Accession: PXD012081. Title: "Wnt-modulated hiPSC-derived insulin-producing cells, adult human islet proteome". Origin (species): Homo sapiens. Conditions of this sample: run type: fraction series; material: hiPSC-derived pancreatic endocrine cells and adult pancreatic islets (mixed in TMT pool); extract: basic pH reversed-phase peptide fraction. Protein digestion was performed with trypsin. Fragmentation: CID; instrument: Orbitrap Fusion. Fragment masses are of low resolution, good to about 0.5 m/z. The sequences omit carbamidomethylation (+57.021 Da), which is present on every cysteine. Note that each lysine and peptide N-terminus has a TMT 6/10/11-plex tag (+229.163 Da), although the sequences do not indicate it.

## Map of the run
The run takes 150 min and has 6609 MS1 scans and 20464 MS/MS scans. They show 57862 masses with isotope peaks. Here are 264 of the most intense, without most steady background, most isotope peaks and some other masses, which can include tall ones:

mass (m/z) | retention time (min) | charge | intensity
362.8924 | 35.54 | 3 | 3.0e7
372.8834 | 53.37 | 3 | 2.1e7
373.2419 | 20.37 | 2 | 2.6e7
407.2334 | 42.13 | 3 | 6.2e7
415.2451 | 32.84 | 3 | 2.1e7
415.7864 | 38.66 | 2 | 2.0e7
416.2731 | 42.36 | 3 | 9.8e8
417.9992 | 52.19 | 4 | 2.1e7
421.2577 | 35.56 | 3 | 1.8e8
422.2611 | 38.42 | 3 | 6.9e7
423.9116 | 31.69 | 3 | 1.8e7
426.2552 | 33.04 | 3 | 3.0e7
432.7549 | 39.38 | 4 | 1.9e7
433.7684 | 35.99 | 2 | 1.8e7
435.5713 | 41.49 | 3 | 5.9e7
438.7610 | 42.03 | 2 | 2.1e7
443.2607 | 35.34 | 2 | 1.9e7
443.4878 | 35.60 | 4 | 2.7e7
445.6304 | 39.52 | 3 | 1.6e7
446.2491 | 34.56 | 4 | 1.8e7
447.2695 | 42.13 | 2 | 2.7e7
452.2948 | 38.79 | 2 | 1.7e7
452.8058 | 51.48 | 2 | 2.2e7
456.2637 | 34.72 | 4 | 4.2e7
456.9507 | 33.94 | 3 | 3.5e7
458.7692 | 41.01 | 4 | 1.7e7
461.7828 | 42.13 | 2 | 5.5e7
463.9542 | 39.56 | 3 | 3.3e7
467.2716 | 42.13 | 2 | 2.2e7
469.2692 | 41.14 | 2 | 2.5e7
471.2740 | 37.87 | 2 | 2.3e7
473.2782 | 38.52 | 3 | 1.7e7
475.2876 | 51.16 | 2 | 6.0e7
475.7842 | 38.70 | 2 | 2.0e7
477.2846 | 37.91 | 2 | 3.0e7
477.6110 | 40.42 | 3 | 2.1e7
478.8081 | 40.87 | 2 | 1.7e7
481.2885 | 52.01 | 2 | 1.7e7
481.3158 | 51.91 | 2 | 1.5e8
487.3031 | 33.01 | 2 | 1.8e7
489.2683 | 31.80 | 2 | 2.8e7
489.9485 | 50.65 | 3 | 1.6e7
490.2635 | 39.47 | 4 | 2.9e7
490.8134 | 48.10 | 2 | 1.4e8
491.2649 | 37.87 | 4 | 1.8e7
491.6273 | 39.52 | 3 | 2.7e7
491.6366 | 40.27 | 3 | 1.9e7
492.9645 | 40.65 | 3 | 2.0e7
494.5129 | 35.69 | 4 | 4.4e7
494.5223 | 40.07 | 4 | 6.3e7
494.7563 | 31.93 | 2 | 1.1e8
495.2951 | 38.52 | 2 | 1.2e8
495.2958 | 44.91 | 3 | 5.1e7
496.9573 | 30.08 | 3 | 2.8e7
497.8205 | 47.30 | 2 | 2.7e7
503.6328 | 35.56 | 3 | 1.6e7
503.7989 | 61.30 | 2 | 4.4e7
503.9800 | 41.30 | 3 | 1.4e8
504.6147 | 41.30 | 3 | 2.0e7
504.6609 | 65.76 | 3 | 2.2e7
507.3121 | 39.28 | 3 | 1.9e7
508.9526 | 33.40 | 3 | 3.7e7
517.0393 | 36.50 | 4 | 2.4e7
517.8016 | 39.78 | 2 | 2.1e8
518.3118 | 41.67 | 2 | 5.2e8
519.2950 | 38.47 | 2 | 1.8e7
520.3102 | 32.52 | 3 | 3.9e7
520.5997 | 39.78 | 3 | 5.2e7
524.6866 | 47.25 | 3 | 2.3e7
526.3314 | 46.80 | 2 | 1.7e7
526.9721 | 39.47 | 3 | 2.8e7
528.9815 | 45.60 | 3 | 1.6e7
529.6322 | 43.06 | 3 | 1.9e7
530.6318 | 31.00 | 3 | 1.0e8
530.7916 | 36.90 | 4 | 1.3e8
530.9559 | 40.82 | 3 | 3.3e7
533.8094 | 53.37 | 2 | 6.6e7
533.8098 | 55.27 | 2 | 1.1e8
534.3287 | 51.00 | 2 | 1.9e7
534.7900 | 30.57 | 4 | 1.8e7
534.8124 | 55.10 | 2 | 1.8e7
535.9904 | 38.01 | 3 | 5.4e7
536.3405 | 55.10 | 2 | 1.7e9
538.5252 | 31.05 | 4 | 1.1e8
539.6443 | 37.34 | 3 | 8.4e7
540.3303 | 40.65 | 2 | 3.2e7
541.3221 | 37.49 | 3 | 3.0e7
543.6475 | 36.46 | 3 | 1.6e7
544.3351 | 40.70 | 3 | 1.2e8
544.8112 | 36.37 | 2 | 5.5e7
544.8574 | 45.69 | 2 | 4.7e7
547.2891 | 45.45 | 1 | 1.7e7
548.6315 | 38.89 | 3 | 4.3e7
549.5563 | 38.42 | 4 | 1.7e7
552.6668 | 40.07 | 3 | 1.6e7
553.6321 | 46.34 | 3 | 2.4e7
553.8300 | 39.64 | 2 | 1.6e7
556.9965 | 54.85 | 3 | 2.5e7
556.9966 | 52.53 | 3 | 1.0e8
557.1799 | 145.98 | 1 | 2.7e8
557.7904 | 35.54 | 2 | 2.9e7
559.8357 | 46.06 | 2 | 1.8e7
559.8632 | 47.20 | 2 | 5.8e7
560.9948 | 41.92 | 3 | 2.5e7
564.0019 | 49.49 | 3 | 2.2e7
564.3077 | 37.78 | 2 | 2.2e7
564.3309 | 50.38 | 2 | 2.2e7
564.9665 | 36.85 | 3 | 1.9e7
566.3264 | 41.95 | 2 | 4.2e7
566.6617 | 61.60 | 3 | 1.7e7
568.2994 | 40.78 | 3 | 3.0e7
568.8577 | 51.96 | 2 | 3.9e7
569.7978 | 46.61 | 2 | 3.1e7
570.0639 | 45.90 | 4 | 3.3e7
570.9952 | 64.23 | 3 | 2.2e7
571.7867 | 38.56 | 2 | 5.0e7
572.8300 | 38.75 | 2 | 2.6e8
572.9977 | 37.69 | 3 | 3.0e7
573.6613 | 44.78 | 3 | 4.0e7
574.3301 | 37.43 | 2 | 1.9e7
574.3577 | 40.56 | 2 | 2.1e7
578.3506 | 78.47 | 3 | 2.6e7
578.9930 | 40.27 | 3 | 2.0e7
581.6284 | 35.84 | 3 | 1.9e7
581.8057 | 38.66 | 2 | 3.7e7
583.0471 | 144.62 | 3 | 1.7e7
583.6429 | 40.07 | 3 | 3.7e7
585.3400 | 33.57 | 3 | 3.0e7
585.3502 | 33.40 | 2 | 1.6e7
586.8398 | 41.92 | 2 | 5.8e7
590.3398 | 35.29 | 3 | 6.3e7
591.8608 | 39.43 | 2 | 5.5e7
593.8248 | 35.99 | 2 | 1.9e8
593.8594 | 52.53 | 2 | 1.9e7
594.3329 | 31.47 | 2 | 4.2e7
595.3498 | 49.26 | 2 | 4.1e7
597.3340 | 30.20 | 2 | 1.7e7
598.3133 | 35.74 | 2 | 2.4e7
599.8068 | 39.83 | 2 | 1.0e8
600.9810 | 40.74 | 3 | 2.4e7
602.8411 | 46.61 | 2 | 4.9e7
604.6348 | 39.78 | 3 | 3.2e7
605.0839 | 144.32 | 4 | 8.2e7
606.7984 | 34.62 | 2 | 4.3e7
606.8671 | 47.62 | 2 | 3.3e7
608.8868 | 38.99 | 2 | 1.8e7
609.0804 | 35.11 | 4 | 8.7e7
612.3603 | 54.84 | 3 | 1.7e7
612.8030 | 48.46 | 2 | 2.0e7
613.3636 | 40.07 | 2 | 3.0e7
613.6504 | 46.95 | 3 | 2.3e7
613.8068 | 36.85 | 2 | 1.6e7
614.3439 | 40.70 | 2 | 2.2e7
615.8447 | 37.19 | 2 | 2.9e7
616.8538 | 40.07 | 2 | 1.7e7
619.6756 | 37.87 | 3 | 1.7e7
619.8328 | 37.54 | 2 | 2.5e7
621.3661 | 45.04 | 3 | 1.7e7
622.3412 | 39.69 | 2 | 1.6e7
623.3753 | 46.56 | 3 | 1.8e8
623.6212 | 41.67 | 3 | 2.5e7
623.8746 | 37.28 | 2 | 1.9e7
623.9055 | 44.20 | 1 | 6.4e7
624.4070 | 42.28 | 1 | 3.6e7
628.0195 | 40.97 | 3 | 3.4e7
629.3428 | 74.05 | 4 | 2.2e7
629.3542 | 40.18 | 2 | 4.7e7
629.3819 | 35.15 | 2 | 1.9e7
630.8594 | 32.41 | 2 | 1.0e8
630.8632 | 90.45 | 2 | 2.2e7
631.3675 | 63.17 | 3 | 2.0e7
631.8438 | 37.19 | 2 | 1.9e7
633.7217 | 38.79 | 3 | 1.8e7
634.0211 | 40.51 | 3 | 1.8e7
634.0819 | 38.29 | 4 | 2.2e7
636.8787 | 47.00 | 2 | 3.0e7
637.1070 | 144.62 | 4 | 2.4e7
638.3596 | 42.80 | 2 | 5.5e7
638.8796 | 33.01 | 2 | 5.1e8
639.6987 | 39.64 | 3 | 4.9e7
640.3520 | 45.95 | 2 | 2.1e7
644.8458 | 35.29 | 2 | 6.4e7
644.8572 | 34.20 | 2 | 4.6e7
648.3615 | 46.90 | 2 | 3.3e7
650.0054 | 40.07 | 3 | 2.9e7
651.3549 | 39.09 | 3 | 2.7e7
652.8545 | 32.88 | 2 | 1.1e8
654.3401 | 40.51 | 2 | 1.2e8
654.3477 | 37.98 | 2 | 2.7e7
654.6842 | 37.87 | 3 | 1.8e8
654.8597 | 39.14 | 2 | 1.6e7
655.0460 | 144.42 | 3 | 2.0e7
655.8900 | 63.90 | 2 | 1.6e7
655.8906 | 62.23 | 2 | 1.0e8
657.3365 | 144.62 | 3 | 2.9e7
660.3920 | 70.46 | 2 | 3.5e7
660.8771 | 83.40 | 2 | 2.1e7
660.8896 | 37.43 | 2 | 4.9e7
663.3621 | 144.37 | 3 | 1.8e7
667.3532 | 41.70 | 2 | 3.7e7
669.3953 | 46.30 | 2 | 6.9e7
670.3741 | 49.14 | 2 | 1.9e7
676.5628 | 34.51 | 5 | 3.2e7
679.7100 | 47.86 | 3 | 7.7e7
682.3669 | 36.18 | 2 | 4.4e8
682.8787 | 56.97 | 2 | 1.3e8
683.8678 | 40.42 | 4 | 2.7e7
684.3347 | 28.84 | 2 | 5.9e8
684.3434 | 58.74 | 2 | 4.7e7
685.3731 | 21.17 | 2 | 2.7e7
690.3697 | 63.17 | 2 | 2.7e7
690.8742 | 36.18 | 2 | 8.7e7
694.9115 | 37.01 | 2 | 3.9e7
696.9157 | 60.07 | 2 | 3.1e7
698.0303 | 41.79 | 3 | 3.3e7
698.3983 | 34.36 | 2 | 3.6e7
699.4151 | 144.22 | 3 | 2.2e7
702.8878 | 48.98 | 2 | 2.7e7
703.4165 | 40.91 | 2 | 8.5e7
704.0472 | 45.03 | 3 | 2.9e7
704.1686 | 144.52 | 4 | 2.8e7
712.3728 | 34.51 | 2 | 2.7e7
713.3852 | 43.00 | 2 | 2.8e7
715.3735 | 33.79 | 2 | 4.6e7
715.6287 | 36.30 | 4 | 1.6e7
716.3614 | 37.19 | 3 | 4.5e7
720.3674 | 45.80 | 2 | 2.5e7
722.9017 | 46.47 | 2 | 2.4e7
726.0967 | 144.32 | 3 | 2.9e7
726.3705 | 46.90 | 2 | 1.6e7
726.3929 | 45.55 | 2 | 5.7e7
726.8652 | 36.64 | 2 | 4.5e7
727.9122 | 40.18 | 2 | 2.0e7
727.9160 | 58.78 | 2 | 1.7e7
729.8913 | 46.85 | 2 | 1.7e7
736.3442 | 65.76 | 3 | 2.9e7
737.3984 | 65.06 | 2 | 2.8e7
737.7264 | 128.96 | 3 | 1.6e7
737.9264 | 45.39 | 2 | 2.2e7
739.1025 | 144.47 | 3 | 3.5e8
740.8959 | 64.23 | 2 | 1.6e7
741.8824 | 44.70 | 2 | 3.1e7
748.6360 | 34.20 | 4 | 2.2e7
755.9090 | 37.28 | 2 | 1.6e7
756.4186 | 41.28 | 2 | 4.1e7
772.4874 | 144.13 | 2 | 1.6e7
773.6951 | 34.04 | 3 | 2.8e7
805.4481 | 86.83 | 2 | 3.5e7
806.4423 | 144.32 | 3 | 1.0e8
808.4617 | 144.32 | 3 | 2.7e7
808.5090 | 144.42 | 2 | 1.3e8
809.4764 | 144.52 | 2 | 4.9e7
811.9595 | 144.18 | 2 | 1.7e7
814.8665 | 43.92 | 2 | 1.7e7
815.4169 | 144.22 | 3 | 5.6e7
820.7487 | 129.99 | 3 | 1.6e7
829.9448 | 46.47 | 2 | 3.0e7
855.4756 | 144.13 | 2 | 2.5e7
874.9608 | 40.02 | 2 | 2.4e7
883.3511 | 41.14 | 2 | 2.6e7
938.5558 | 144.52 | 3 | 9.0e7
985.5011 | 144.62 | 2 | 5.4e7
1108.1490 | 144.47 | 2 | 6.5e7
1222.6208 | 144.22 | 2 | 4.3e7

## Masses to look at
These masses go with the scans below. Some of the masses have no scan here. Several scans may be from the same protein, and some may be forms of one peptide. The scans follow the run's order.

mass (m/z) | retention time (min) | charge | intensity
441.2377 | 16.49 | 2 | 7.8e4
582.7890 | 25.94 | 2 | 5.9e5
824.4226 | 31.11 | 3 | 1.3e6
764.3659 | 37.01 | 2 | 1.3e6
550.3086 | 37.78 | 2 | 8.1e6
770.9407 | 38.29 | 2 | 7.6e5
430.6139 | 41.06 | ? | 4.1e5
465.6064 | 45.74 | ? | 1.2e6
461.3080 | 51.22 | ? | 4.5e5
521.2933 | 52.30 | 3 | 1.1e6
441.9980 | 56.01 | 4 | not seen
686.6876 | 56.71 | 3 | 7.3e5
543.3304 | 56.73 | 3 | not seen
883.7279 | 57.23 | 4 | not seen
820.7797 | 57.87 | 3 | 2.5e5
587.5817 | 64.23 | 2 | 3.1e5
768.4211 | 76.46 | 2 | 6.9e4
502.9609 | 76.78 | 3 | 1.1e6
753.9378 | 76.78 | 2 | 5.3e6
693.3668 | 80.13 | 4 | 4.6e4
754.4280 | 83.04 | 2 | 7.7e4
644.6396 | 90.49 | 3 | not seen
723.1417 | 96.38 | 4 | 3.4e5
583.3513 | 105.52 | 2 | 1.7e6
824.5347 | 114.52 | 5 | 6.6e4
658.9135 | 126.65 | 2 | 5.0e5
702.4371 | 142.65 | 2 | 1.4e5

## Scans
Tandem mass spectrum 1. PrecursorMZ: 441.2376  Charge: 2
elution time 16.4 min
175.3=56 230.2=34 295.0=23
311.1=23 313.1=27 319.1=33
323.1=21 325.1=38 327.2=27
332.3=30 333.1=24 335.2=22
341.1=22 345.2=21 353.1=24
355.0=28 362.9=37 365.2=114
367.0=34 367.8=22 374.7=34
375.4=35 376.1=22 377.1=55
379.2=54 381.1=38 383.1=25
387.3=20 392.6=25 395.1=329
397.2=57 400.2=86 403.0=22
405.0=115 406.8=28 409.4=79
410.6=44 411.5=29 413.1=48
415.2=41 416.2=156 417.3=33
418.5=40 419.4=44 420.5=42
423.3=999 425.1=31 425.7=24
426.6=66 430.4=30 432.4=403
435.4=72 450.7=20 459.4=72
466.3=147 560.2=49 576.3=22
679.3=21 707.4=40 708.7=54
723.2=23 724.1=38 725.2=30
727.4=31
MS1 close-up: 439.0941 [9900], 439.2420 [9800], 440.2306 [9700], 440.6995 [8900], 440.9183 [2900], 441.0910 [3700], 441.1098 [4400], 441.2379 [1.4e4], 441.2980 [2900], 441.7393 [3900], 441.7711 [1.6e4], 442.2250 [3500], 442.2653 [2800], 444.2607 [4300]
Peaks accounted for: -
Peptide: unassigned

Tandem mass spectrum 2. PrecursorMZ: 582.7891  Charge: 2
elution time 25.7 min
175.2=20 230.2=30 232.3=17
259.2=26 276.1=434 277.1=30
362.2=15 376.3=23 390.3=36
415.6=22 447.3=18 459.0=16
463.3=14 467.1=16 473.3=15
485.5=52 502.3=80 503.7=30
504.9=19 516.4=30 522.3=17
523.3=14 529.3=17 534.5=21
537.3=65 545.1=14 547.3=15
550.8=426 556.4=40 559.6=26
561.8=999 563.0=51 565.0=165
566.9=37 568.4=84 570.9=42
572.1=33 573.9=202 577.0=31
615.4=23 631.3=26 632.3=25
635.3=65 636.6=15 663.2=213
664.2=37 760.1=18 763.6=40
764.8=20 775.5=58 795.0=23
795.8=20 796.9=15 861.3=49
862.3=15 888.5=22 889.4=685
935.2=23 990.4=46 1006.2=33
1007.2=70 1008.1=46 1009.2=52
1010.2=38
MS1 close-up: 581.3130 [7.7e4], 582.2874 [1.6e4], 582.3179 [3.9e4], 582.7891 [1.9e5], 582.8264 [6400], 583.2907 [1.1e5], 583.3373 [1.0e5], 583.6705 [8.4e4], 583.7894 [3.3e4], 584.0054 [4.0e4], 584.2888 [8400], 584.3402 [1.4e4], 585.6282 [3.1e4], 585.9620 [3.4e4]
Peaks accounted for:
y1 175.2
y2 276.1
y4 502.3
y5 615.4
y6 775.5
b1 390.3
b3 663.2
b5 889.4
b6 990.4
y2-NH3 259.2
a1 362.2
a3 635.3
precursor-H2O^2 573.9
b3 isotope 664.2
Peptide: CCIPETR (99%)
Protein: Neurolysin, mitochondrial (NLN, Q9BYT8)

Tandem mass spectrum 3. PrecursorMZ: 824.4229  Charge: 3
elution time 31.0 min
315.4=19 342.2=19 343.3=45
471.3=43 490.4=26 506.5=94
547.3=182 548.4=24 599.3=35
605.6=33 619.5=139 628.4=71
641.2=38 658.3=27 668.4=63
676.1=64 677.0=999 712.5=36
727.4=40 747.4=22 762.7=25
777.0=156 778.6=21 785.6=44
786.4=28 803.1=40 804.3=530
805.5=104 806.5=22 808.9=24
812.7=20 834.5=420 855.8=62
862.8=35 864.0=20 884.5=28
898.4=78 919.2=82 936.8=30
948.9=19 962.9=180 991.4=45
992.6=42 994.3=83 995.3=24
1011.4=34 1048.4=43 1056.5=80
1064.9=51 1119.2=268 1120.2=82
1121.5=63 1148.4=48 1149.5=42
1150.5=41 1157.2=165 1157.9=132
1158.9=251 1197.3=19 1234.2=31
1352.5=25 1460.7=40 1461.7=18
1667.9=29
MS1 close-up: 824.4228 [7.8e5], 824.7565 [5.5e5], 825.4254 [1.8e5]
Peaks accounted for:
y4 547.3
y5 676.1
y6 747.4
y7 804.3
y8 919.2
y10 1119.2
y13 1460.7
y14^2 808.9
y16^2 936.8
y18^2 1064.9
b1 343.3
b2 471.3
b3 599.3
b4 727.4
b6 1011.4
b6^2 506.5
b8^2 619.5
b9 1352.5
b9^2 677.0
b10^2 712.5
b11^2 777.0
b12^2 834.5
b13^2 862.8
b14^2 898.4
b15^2 962.9
b16^2 991.4
y5-H2O 658.3
b6-NH3 994.3
y4 isotope 548.4
y7 isotope 805.5
b6-NH3 isotope 995.3
y10 isotope 1120.2
y13 isotope 1461.7
Peptide: LQQQQRPEDAEDGAEGGGK (99%)
Protein: RNA cytosine C(5)-methyltransferase NSUN2 (NSUN2, Q08J23)

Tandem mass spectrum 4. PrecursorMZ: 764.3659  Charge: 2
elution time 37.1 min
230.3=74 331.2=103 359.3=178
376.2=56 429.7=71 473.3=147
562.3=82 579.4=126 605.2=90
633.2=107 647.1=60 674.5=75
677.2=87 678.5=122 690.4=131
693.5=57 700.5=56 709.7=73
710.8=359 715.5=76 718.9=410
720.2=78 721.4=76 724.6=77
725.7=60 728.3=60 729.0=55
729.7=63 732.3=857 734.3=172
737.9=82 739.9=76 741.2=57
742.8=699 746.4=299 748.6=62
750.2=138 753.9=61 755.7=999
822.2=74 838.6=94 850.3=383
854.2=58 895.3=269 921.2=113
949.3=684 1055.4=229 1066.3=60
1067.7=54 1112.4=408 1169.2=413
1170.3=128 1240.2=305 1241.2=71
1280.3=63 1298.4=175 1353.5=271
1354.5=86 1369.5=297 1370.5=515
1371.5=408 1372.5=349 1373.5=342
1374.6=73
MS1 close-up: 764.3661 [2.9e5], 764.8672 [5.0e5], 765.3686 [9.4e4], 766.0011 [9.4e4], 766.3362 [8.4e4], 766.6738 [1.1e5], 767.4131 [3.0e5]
Peaks accounted for:
y4 579.4
y5 678.5
y6 838.6
y7 895.3
y8 1055.4
y9 1169.2
b1 359.3
b2 473.3
b3 633.2
b4 690.4
b5 850.3
b6 949.3
b7 1112.4
b8 1240.2
b9 1353.5
y4-NH3 562.3
a1 331.2
a3 605.2
a5 822.2
y9 isotope 1170.3
b8 isotope 1241.2
b9 isotope 1354.5
Peptide: ENCGCVYQLR (99%)
Protein: F-box only protein 17 (FBXO17, Q96EF6)

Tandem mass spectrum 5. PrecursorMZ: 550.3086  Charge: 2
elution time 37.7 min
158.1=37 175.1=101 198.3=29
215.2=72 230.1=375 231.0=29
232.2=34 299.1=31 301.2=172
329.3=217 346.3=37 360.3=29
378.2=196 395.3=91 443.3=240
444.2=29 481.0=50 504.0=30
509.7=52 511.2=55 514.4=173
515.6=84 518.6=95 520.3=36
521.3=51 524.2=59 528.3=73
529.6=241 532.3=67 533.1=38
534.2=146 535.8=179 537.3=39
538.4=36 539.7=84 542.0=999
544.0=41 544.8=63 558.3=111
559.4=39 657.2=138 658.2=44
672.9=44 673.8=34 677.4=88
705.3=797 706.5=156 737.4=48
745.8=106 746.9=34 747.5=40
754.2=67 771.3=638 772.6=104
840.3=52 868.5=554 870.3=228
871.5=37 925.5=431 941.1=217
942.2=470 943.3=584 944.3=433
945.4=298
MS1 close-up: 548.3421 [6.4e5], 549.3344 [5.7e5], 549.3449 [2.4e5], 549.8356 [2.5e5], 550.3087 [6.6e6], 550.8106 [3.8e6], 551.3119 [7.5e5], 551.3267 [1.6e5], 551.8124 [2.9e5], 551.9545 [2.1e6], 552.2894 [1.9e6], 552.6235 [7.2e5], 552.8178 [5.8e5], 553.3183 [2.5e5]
Peaks accounted for:
y1 175.1
y2 232.2
y3 395.3
y4 558.3
y5 657.2
y6 771.3
b1 329.3
b2 443.3
b4 705.3
b5 868.5
b6 925.5
y1-NH3 158.1
y2-NH3 215.2
y3-NH3 378.2
b3-H2O 524.2
a1 301.2
a3 514.4
a4 677.4
b2 isotope 444.2
y4 isotope 559.4
y5 isotope 658.2
b4 isotope 706.5
Peptide: VNVYYGR (99%)
Protein: Synaptotagmin-11 (SYT11, Q9BT88)

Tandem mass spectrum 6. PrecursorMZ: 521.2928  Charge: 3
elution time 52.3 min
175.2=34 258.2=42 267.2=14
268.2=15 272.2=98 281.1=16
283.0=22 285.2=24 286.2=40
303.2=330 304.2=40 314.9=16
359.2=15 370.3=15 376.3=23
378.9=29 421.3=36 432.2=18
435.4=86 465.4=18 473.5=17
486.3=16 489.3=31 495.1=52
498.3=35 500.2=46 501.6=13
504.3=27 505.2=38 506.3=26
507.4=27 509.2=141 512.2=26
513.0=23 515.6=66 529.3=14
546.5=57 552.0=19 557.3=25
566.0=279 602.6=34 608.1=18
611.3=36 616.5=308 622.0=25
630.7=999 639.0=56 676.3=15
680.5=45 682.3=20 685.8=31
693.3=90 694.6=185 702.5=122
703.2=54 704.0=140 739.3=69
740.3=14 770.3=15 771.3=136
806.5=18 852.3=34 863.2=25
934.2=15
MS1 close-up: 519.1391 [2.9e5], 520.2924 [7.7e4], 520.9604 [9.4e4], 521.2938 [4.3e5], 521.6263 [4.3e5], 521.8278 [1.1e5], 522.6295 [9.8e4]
Peaks accounted for:
y1 175.2
y2 303.2
y4 546.5
y5 693.3
y10^2 602.6
b5^2 378.9
b6^2 435.4
b7^2 509.2
b8^2 566.0
b9^2 630.7
b10^2 694.6
Peptide: ERLAGLFNEQR (99%)
Protein: Hypoxia up-regulated protein 1 (HYOU1, Q9Y4L1)

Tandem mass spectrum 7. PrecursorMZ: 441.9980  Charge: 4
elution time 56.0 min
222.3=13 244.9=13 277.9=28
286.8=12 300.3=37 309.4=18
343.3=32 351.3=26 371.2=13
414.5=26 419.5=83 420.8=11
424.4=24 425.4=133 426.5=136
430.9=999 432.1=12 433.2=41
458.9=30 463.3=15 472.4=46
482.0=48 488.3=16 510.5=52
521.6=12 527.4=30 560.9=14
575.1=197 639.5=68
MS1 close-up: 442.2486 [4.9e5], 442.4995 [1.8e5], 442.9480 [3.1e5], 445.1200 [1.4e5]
Peaks accounted for:
y6^2 426.5
b9^2 575.1
Peptide: GQGQSVQM[Oxidation]SGAIK (95%)
Protein: TBC1 domain family member 5 (TBC1D5, Q92609)

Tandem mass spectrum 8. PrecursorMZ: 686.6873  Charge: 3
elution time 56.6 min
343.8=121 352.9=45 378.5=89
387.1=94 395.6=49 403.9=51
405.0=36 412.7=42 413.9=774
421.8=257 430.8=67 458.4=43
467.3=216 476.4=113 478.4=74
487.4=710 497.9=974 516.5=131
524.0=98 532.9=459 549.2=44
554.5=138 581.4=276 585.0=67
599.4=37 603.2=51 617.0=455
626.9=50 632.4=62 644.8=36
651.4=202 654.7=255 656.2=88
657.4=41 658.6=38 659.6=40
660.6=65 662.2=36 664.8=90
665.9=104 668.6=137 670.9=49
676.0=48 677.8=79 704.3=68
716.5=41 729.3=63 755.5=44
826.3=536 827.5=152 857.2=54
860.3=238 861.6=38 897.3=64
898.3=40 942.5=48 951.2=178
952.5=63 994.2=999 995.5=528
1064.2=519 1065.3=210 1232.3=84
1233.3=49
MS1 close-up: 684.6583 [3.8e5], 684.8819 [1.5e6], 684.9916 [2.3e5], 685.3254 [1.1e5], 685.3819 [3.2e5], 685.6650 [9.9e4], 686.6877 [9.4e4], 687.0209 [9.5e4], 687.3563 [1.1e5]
Peaks accounted for:
y7 729.3
y8 826.3
y9 897.3
y10 994.2
y10^2 497.9
y11^2 554.5
y13^2 677.8
b4 603.2
b5 704.3
b7 951.2
b8 1064.2
b9^2 581.4
b10 1232.3
b10^2 617.0
b15^2 857.2
b17^2 942.5
y13-H2O^2 668.6
b11-H2O^2 656.2
y8 isotope 827.5
y9 isotope 898.3
b8 isotope 1065.3
b10 isotope 1233.3
Peptide: SQASTSCLPAPPAESVAR (99%)
Protein: Amyloid beta precursor protein binding family B member 1 (APBB1, O00213)

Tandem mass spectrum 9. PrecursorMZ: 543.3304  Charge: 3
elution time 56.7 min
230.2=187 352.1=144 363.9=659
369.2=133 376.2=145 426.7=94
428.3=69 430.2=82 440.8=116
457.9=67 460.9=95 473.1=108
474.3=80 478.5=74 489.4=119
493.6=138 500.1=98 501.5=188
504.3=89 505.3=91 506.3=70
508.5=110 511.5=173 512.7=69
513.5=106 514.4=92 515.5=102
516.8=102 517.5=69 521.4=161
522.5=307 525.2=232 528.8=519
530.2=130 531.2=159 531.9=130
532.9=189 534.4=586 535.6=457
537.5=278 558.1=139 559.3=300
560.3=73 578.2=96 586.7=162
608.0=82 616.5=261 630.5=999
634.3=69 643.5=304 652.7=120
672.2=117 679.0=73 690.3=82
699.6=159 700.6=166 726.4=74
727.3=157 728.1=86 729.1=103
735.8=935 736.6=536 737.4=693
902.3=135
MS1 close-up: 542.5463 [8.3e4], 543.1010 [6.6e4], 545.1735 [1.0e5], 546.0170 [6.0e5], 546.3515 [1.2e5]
Peaks accounted for:
y3 369.2
y4 726.4
y4^2 363.9
y5^2 428.3
y9^2 643.5
b2 430.2
b3 559.3
b7^2 630.5
b8^2 679.0
b9^2 727.3
y9-H2O^2 634.3
precursor-H2O^3 537.5
b3 isotope 560.3
Peptide: LSEITEKPPR (99%)
Protein: NAD-dependent protein deacetylase sirtuin-1 (SIRT1, Q96EB6)

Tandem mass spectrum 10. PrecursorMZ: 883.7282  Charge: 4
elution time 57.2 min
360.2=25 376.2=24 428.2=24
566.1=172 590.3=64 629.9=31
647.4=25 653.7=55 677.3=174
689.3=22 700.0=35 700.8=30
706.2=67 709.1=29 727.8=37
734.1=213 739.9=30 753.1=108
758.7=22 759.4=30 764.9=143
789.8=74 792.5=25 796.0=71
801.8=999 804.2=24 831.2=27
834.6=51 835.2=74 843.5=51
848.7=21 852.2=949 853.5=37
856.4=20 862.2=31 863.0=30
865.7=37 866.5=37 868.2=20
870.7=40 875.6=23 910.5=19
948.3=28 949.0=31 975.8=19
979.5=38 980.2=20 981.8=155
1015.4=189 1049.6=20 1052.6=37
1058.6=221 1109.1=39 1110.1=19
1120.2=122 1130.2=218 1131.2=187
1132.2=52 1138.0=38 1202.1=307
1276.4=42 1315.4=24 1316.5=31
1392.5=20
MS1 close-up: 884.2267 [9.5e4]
Peaks accounted for:
y3 360.2
y5 590.3
y6 689.3
y13^2 709.1
b13^3 677.3
b15^2 1109.1
b17^3 801.8
b22^3 981.8
b26^3 1120.2
b4^2 or y10^2 566.1
b14^2 or b24^3 1058.6
Peptide: KKEGVILTNESAASTGQPDNDVTEGQR (99%)
Protein: RNA cytosine C(5)-methyltransferase NSUN2 (NSUN2, Q08J23)

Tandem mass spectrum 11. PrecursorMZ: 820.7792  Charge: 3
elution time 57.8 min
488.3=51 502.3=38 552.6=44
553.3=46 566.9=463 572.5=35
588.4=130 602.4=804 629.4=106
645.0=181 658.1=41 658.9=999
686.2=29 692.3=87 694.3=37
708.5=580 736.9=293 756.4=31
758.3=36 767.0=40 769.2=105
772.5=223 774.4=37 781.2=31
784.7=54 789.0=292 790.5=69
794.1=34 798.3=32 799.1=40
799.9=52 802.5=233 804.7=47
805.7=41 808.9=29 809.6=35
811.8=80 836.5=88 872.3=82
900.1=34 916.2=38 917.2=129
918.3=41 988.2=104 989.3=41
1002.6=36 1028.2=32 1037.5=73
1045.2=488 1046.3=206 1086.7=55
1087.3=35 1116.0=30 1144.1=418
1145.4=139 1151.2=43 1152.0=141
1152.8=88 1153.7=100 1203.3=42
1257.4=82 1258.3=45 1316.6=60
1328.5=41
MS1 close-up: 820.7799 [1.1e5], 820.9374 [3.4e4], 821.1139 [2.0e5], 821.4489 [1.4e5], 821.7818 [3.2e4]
Peaks accounted for:
y7 789.0
y8 917.2
y9 988.2
y10 1045.2
y11 1144.1
y11^2 572.5
y12 1257.4
y13 1328.5
b5^2 566.9
b6 1203.3
b6^2 602.4
b7 1316.6
b7^2 658.9
b8^2 708.5
b9^2 736.9
b10^2 772.5
b11^2 836.5
b12^2 916.2
b15^2 1037.5
y12^2 or y6 629.4
y8 isotope 918.3
y9 isotope 989.3
y10 isotope 1046.3
y12 isotope 1258.3
Peptide: KQQCEAIVGAQCGNAVLR (99%)
Protein: tRNA (cytosine(72)-C(5))-methyltransferase NSUN6 (NSUN6, Q8TEA1)

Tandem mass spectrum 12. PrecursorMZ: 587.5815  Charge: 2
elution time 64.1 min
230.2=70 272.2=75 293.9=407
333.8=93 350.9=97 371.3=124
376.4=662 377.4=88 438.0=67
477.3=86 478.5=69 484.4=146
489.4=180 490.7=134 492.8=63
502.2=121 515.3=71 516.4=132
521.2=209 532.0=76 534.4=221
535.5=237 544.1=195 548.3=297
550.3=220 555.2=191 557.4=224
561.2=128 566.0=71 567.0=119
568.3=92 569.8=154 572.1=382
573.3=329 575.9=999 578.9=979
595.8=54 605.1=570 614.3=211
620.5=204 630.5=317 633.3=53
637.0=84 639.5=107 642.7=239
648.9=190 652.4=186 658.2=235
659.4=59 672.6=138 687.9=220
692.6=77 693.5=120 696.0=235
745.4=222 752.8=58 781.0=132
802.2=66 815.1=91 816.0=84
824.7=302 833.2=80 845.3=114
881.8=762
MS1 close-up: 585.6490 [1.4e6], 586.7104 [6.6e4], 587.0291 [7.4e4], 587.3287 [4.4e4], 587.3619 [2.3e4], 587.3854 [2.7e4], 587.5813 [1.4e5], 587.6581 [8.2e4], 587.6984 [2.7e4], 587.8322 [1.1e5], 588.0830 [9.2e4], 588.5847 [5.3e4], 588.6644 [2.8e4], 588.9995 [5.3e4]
Peaks accounted for: -
Peptide: no confident match

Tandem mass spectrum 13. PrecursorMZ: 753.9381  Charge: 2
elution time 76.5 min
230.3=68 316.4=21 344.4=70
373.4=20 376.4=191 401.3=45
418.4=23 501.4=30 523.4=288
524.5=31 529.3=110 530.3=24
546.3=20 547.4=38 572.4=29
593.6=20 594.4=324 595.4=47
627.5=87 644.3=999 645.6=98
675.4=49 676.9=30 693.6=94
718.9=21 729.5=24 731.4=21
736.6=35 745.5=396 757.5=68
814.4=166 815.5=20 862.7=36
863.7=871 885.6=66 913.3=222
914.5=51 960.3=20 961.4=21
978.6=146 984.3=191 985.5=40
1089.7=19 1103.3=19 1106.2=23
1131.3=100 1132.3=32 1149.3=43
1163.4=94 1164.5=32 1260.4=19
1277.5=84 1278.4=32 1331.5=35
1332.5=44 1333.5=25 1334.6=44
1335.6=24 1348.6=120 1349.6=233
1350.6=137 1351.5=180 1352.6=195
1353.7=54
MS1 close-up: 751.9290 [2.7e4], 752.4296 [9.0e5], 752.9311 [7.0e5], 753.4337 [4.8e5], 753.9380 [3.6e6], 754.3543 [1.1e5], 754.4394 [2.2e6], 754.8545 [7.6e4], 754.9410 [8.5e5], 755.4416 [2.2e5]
Peaks accounted for:
y1 376.4
y2 523.4
y3 594.4
y4 693.6
y6 863.7
y7 978.6
y9 1163.4
b1 344.4
b2 401.3
b3 529.3
b4 644.3
b5 757.5
b6 814.4
b7 913.3
y4-H2O 675.4
y8-NH3 1089.7
b4-NH3 627.5
a1 316.4
a2 373.4
a3 501.4
a5 729.5
a7 885.6
y2 isotope 524.5
b3 isotope 530.3
y3 isotope 595.4
b6 isotope 815.5
b7 isotope 914.5
y9 isotope 1164.5
Peptide: NGQDLGVAFK (99%)
Protein: Heterogeneous nuclear ribonucleoprotein U (HNRNPU, Q00839)

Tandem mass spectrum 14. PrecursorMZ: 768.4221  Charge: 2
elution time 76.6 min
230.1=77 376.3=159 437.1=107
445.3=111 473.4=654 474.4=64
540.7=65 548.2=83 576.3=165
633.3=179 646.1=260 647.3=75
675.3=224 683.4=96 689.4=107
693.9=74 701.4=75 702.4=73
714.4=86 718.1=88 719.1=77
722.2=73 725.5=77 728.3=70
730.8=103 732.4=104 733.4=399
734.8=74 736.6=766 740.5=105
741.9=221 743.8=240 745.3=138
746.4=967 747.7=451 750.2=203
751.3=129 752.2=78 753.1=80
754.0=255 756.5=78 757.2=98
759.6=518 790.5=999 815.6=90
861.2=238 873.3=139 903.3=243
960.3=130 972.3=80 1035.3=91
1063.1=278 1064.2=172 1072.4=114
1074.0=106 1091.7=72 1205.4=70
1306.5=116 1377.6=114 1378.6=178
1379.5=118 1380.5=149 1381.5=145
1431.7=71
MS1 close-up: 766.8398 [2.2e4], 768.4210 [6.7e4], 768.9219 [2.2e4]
Peaks accounted for:
y1 376.3
y2 473.4
y3 633.3
y4 746.4
y5 861.2
y6 960.3
y7 1091.7
b2 445.3
b3 576.3
b4 675.3
b5 790.5
b6 903.3
y4-H2O 728.3
a3 548.2
precursor-H2O^2 759.6
y2 isotope 474.4
Peptide: TNMVDLCPK (99%)
Protein: Sentrin-specific protease 7 (SENP7, Q9BQF6)

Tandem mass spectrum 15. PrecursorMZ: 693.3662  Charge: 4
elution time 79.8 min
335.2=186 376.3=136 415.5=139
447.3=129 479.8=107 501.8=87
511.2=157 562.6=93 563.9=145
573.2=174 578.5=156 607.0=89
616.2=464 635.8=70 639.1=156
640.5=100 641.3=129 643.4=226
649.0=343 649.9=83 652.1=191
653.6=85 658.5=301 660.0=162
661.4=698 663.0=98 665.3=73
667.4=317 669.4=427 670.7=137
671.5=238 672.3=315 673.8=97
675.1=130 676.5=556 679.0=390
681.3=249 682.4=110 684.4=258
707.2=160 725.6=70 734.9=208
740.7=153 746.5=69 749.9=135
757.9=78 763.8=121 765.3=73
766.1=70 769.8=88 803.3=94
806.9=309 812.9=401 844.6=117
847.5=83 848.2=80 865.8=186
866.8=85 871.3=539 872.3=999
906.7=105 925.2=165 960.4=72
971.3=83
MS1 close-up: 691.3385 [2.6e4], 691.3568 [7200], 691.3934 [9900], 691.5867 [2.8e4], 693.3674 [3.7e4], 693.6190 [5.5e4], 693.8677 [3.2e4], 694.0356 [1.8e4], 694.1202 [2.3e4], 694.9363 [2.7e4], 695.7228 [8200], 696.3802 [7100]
Peaks accounted for:
y2 335.2
y5 652.1
y6 765.3
y7 925.2
y12^2 906.7
y13^2 971.3
b4^2 479.8
b9^3 616.2
b10^3 669.4
b14^3 812.9
a2 672.3
Peptide: KLEESKQWECLTSECR (95%)
Protein: Proteasome adapter and scaffold protein ECM29 (ECPAS, Q5VYK3)

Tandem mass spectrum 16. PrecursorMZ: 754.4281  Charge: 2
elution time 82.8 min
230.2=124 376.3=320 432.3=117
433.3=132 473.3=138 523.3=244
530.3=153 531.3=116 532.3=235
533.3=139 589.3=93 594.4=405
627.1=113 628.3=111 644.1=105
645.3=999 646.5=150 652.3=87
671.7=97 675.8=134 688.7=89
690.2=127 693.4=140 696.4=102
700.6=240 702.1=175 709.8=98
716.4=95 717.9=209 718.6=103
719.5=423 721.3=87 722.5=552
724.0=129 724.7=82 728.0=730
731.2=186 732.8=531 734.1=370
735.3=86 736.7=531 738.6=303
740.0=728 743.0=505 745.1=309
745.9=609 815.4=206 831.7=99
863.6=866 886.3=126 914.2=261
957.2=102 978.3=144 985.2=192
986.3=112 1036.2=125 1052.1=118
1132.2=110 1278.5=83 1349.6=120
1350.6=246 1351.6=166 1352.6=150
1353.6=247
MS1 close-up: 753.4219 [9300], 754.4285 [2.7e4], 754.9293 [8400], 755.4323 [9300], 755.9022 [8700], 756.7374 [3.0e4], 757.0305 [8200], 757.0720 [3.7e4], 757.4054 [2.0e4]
Relative to scan 13, the neutral mass is about 0.98 Da heavier. The peaks in common include that scan's y1, y2, y3, y4 and y6.
Peaks accounted for:
y1 376.3
y2 523.3
y3 594.4
y4 693.4
y6 863.6
y6^2 432.3
b3 530.3
b4 645.3
b6 815.4
precursor-H2O^2 745.1
Peptide: N[Deamidated]GQDLGVAFK (85%); else NGQ[Deamidated]DLGVAFK (10%)
The peaks do not settle the modification site.
Protein: Heterogeneous nuclear ribonucleoprotein U (HNRNPU, Q00839)

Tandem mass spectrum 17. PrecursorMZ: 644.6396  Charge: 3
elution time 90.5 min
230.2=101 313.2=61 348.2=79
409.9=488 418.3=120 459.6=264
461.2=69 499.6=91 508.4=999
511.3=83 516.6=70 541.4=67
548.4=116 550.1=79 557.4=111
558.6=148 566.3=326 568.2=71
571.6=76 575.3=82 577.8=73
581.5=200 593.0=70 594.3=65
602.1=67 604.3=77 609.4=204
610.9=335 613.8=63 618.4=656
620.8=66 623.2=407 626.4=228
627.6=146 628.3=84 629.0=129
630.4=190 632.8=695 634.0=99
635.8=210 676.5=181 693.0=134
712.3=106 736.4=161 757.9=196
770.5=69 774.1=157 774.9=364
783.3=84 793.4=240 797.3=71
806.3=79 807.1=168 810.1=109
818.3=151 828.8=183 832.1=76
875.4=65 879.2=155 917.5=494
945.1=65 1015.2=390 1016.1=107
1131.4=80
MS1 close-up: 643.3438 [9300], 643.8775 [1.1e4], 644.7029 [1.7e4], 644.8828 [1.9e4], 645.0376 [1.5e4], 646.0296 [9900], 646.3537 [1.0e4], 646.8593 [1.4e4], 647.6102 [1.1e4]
Peaks accounted for:
y4 418.3
y5 581.5
y6 712.3
y7 783.3
b3 618.4
b8^2 575.3
b9^2 610.9
b10^2 676.5
b11^2 757.9
b12^2 793.4
b13^2 828.8
b8-H2O^2 566.3
Peptide: CDIDVSTEAMYAATR (90%)
Protein: Glutamyl-tRNA(Gln) amidotransferase subunit A, mitochondrial (QRSL1, Q9H0R6)

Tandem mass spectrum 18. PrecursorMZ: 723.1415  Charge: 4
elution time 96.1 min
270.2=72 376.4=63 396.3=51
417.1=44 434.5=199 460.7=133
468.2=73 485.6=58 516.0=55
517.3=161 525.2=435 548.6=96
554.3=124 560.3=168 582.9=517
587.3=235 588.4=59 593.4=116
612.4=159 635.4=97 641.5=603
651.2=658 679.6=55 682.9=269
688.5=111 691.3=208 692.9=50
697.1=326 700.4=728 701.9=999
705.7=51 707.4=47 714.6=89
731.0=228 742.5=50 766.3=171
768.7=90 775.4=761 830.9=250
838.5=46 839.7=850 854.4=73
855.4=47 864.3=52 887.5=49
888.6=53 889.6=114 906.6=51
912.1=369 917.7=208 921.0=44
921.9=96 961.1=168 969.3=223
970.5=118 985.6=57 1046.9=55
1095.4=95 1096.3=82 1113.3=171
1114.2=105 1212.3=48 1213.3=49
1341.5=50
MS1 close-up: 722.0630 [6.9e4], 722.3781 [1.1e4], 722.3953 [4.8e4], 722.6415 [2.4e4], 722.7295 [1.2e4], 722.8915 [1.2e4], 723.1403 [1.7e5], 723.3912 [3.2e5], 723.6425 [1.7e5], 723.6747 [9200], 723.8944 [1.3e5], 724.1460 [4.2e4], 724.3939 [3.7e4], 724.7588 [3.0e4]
Peaks accounted for:
y5^2 525.2
y7^2 651.2
y9^2 775.4
y10^2 839.7
y10^3 560.3
y12^2 917.7
y13^2 961.1
y13^3 641.5
y15^2 1046.9
y16^3 731.0
y17^3 768.7
b3 587.3
b4 700.4
b6 854.4
b7 969.3
b9 1113.3
b11 1341.5
y10-NH3^2 or y10-H2O^2 830.9
b9-H2O or y16^2 1095.4
b3 isotope 588.4
b6 isotope 855.4
b9 isotope 1114.2
Peptide: VEELPGDSGVEFTHDESVKK (99%)
Protein: F-box only protein 2 (FBXO2, Q9UK22)

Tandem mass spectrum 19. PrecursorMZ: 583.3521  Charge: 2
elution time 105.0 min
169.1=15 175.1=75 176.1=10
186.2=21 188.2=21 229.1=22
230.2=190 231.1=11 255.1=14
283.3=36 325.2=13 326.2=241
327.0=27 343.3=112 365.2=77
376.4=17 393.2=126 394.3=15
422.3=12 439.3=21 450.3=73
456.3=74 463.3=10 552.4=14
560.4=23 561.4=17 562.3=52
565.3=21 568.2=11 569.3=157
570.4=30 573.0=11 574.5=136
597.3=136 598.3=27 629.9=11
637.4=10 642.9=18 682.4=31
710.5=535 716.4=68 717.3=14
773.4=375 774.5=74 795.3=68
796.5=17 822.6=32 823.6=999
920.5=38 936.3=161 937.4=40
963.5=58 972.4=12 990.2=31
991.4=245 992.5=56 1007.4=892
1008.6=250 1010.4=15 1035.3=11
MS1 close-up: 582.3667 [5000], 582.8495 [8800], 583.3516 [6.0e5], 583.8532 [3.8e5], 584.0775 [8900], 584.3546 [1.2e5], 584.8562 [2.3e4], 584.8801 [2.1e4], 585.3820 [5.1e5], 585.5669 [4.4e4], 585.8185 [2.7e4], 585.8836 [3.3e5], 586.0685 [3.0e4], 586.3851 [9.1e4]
Peaks accounted for:
y1 175.1
y3 343.3
y4 456.3
y6 716.4
y7 773.4
b1 393.2
b2 450.3
b3 597.3
b4 710.5
b5 823.6
b6 920.5
b7 991.4
y2-NH3 229.1
y3-NH3 326.2
y4-NH3 439.3
a1 365.2
a4 682.4
a7 963.5
y5 or a3 569.3
precursor-H2O^2 574.5
b1 isotope 394.3
b3 isotope 598.3
y6 isotope 717.3
y7 isotope 774.5
b7 isotope 992.5
Peptide: YGFLLPAR (99%)
Protein: Carboxypeptidase A2 (CPA2, P48052)

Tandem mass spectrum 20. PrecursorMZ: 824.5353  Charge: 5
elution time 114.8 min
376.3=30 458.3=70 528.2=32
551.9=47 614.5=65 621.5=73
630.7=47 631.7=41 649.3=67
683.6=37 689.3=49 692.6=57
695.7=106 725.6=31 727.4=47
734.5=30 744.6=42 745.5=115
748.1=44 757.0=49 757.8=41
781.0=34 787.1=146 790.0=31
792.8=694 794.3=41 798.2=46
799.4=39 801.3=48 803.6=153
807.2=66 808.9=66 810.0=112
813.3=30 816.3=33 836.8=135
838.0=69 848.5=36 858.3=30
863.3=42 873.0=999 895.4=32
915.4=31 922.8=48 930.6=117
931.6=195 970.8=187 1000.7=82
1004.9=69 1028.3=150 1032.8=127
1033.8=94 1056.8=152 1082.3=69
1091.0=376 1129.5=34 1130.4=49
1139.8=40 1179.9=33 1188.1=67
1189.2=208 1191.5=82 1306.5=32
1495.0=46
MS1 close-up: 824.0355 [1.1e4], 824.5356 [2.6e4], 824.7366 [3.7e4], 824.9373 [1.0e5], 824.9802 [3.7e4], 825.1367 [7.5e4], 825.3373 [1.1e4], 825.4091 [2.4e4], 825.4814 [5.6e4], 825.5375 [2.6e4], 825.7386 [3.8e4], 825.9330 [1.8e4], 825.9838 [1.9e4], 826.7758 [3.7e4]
Peaks accounted for:
y10^2 630.7
y11^2 695.7
y17^2 1032.8
y20^3 792.8
b12^2 836.8
b15^2 970.8
b16^2 1028.3
b17^2 1056.8
Peptide: GNCFCYGHASECAPVDGFNEEVEGM[Oxidation]VHGHCMCR (55%); else GNCFCYGHASECAPVDGFNEEVEGMVHGHCM[Oxidation]CR (30%)
The peaks do not settle the modification site.
Protein: Laminin subunit beta-1 (LAMB1, P07942)

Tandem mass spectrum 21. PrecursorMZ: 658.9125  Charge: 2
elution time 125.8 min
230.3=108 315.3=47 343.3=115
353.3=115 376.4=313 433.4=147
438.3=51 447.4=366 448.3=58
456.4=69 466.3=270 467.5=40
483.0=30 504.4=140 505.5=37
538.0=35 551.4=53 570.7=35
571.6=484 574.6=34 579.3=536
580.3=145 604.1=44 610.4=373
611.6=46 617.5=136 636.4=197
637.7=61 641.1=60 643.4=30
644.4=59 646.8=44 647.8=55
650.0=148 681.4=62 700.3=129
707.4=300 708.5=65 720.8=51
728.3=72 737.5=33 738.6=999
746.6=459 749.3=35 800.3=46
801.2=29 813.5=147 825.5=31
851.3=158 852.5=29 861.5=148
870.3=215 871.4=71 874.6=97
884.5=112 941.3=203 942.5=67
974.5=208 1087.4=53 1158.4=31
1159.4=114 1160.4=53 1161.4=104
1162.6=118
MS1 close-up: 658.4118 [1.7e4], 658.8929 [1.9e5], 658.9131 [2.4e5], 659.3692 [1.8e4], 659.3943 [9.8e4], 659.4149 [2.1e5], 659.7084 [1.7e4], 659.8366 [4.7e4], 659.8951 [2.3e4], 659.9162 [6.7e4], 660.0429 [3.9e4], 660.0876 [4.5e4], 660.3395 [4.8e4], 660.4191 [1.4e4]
Peaks accounted for:
y1 376.4
y2 433.4
y3 504.4
y4 617.5
y5 746.6
y6 861.5
y7 974.5
b1 343.3
b2 456.4
b3 571.6
b4 700.3
b5 813.5
b6 884.5
b2-H2O 438.3
a1 315.3
precursor-H2O^2 650.0
y3 isotope 505.5
Peptide: LLDELAGK (99%)
Protein: Laminin subunit beta-1 (LAMB1, P07942)

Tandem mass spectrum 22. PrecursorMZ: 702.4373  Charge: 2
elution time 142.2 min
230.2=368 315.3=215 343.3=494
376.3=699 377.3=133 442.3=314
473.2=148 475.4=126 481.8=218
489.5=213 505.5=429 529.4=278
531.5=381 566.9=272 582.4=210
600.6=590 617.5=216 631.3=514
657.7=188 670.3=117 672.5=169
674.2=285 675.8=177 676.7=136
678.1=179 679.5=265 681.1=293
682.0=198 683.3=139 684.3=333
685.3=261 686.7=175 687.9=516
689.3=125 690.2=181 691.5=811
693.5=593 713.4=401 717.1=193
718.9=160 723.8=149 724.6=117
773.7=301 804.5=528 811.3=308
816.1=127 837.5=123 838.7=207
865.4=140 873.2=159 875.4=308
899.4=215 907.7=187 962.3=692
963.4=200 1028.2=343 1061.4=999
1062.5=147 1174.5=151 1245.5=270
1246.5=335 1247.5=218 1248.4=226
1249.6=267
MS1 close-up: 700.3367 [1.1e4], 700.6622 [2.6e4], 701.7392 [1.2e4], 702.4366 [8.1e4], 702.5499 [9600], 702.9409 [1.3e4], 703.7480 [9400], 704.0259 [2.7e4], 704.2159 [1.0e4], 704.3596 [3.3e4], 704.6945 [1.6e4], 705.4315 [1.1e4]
Peaks accounted for:
y1 376.3
y2 505.5
y3 691.5
y4 804.5
y5 875.4
y6 962.3
y6^2 481.8
y7 1061.4
y7^2 531.5
b1 343.3
b2 442.3
b3 529.4
b4 600.6
b5 713.4
b6 899.4
b4-H2O 582.4
a1 315.3
precursor-H2O^2 693.5
y1 isotope 377.3
y6 isotope 963.4
y7 isotope 1062.5
Peptide: IVSALWEK (99%)
Protein: Nesprin-2 (SYNE2, Q8WXH0)

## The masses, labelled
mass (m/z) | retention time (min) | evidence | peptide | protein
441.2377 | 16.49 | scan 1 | unknown | -
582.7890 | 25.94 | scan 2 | CCIPETR | NLN
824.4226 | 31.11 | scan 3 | LQQQQRPEDAEDGAEGGGK | NSUN2
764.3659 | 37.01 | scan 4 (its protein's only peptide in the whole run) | ENCGCVYQLR | FBXO17 (rests on one peptide)
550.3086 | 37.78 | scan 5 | VNVYYGR | SYT11
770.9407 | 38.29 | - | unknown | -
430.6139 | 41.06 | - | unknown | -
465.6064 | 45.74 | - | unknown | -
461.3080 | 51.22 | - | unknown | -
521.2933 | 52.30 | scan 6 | ERLAGLFNEQR | HYOU1
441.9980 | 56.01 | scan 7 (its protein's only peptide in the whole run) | GQGQSVQM[Oxidation]SGAIK | TBC1D5 (rests on one peptide)
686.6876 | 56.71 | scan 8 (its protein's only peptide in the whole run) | SQASTSCLPAPPAESVAR | APBB1 (rests on one peptide)
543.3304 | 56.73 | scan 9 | LSEITEKPPR | SIRT1
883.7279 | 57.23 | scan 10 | KKEGVILTNESAASTGQPDNDVTEGQR | NSUN2
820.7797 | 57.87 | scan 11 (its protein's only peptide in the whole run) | KQQCEAIVGAQCGNAVLR | NSUN6 (rests on one peptide)
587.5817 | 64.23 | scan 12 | unknown | -
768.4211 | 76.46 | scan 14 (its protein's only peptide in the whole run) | TNMVDLCPK | SENP7 (rests on one peptide)
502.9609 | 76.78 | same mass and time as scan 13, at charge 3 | NGQDLGVAFK | HNRNPU
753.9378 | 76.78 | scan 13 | NGQDLGVAFK | HNRNPU
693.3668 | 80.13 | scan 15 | KLEESKQWECLTSECR | ECPAS
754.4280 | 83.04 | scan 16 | N[Deamidated]GQDLGVAFK (site uncertain) | HNRNPU
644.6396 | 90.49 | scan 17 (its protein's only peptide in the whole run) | CDIDVSTEAMYAATR | QRSL1 (rests on one peptide)
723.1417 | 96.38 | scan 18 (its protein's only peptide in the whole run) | VEELPGDSGVEFTHDESVKK | FBXO2 (rests on one peptide)
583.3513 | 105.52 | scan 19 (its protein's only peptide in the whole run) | YGFLLPAR | CPA2 (rests on one peptide)
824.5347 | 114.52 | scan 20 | GNCFCYGHASECAPVDGFNEEVEGM[Oxidation]VHGHCMCR (site uncertain) | LAMB1
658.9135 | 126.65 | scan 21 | LLDELAGK | LAMB1
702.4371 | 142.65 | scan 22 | IVSALWEK | SYNE2

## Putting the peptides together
- Scans 3 and 10: 2 peptides of RNA cytosine C(5)-methyltransferase NSUN2 (NSUN2, Q08J23). These scans cover residues 10-28 and 711-737 of its 767 residues.
- Scans 20 and 21: 2 peptides of Laminin subunit beta-1 (LAMB1, P07942). These scans cover residues 269-301 and 1377-1384 of its 1786 residues.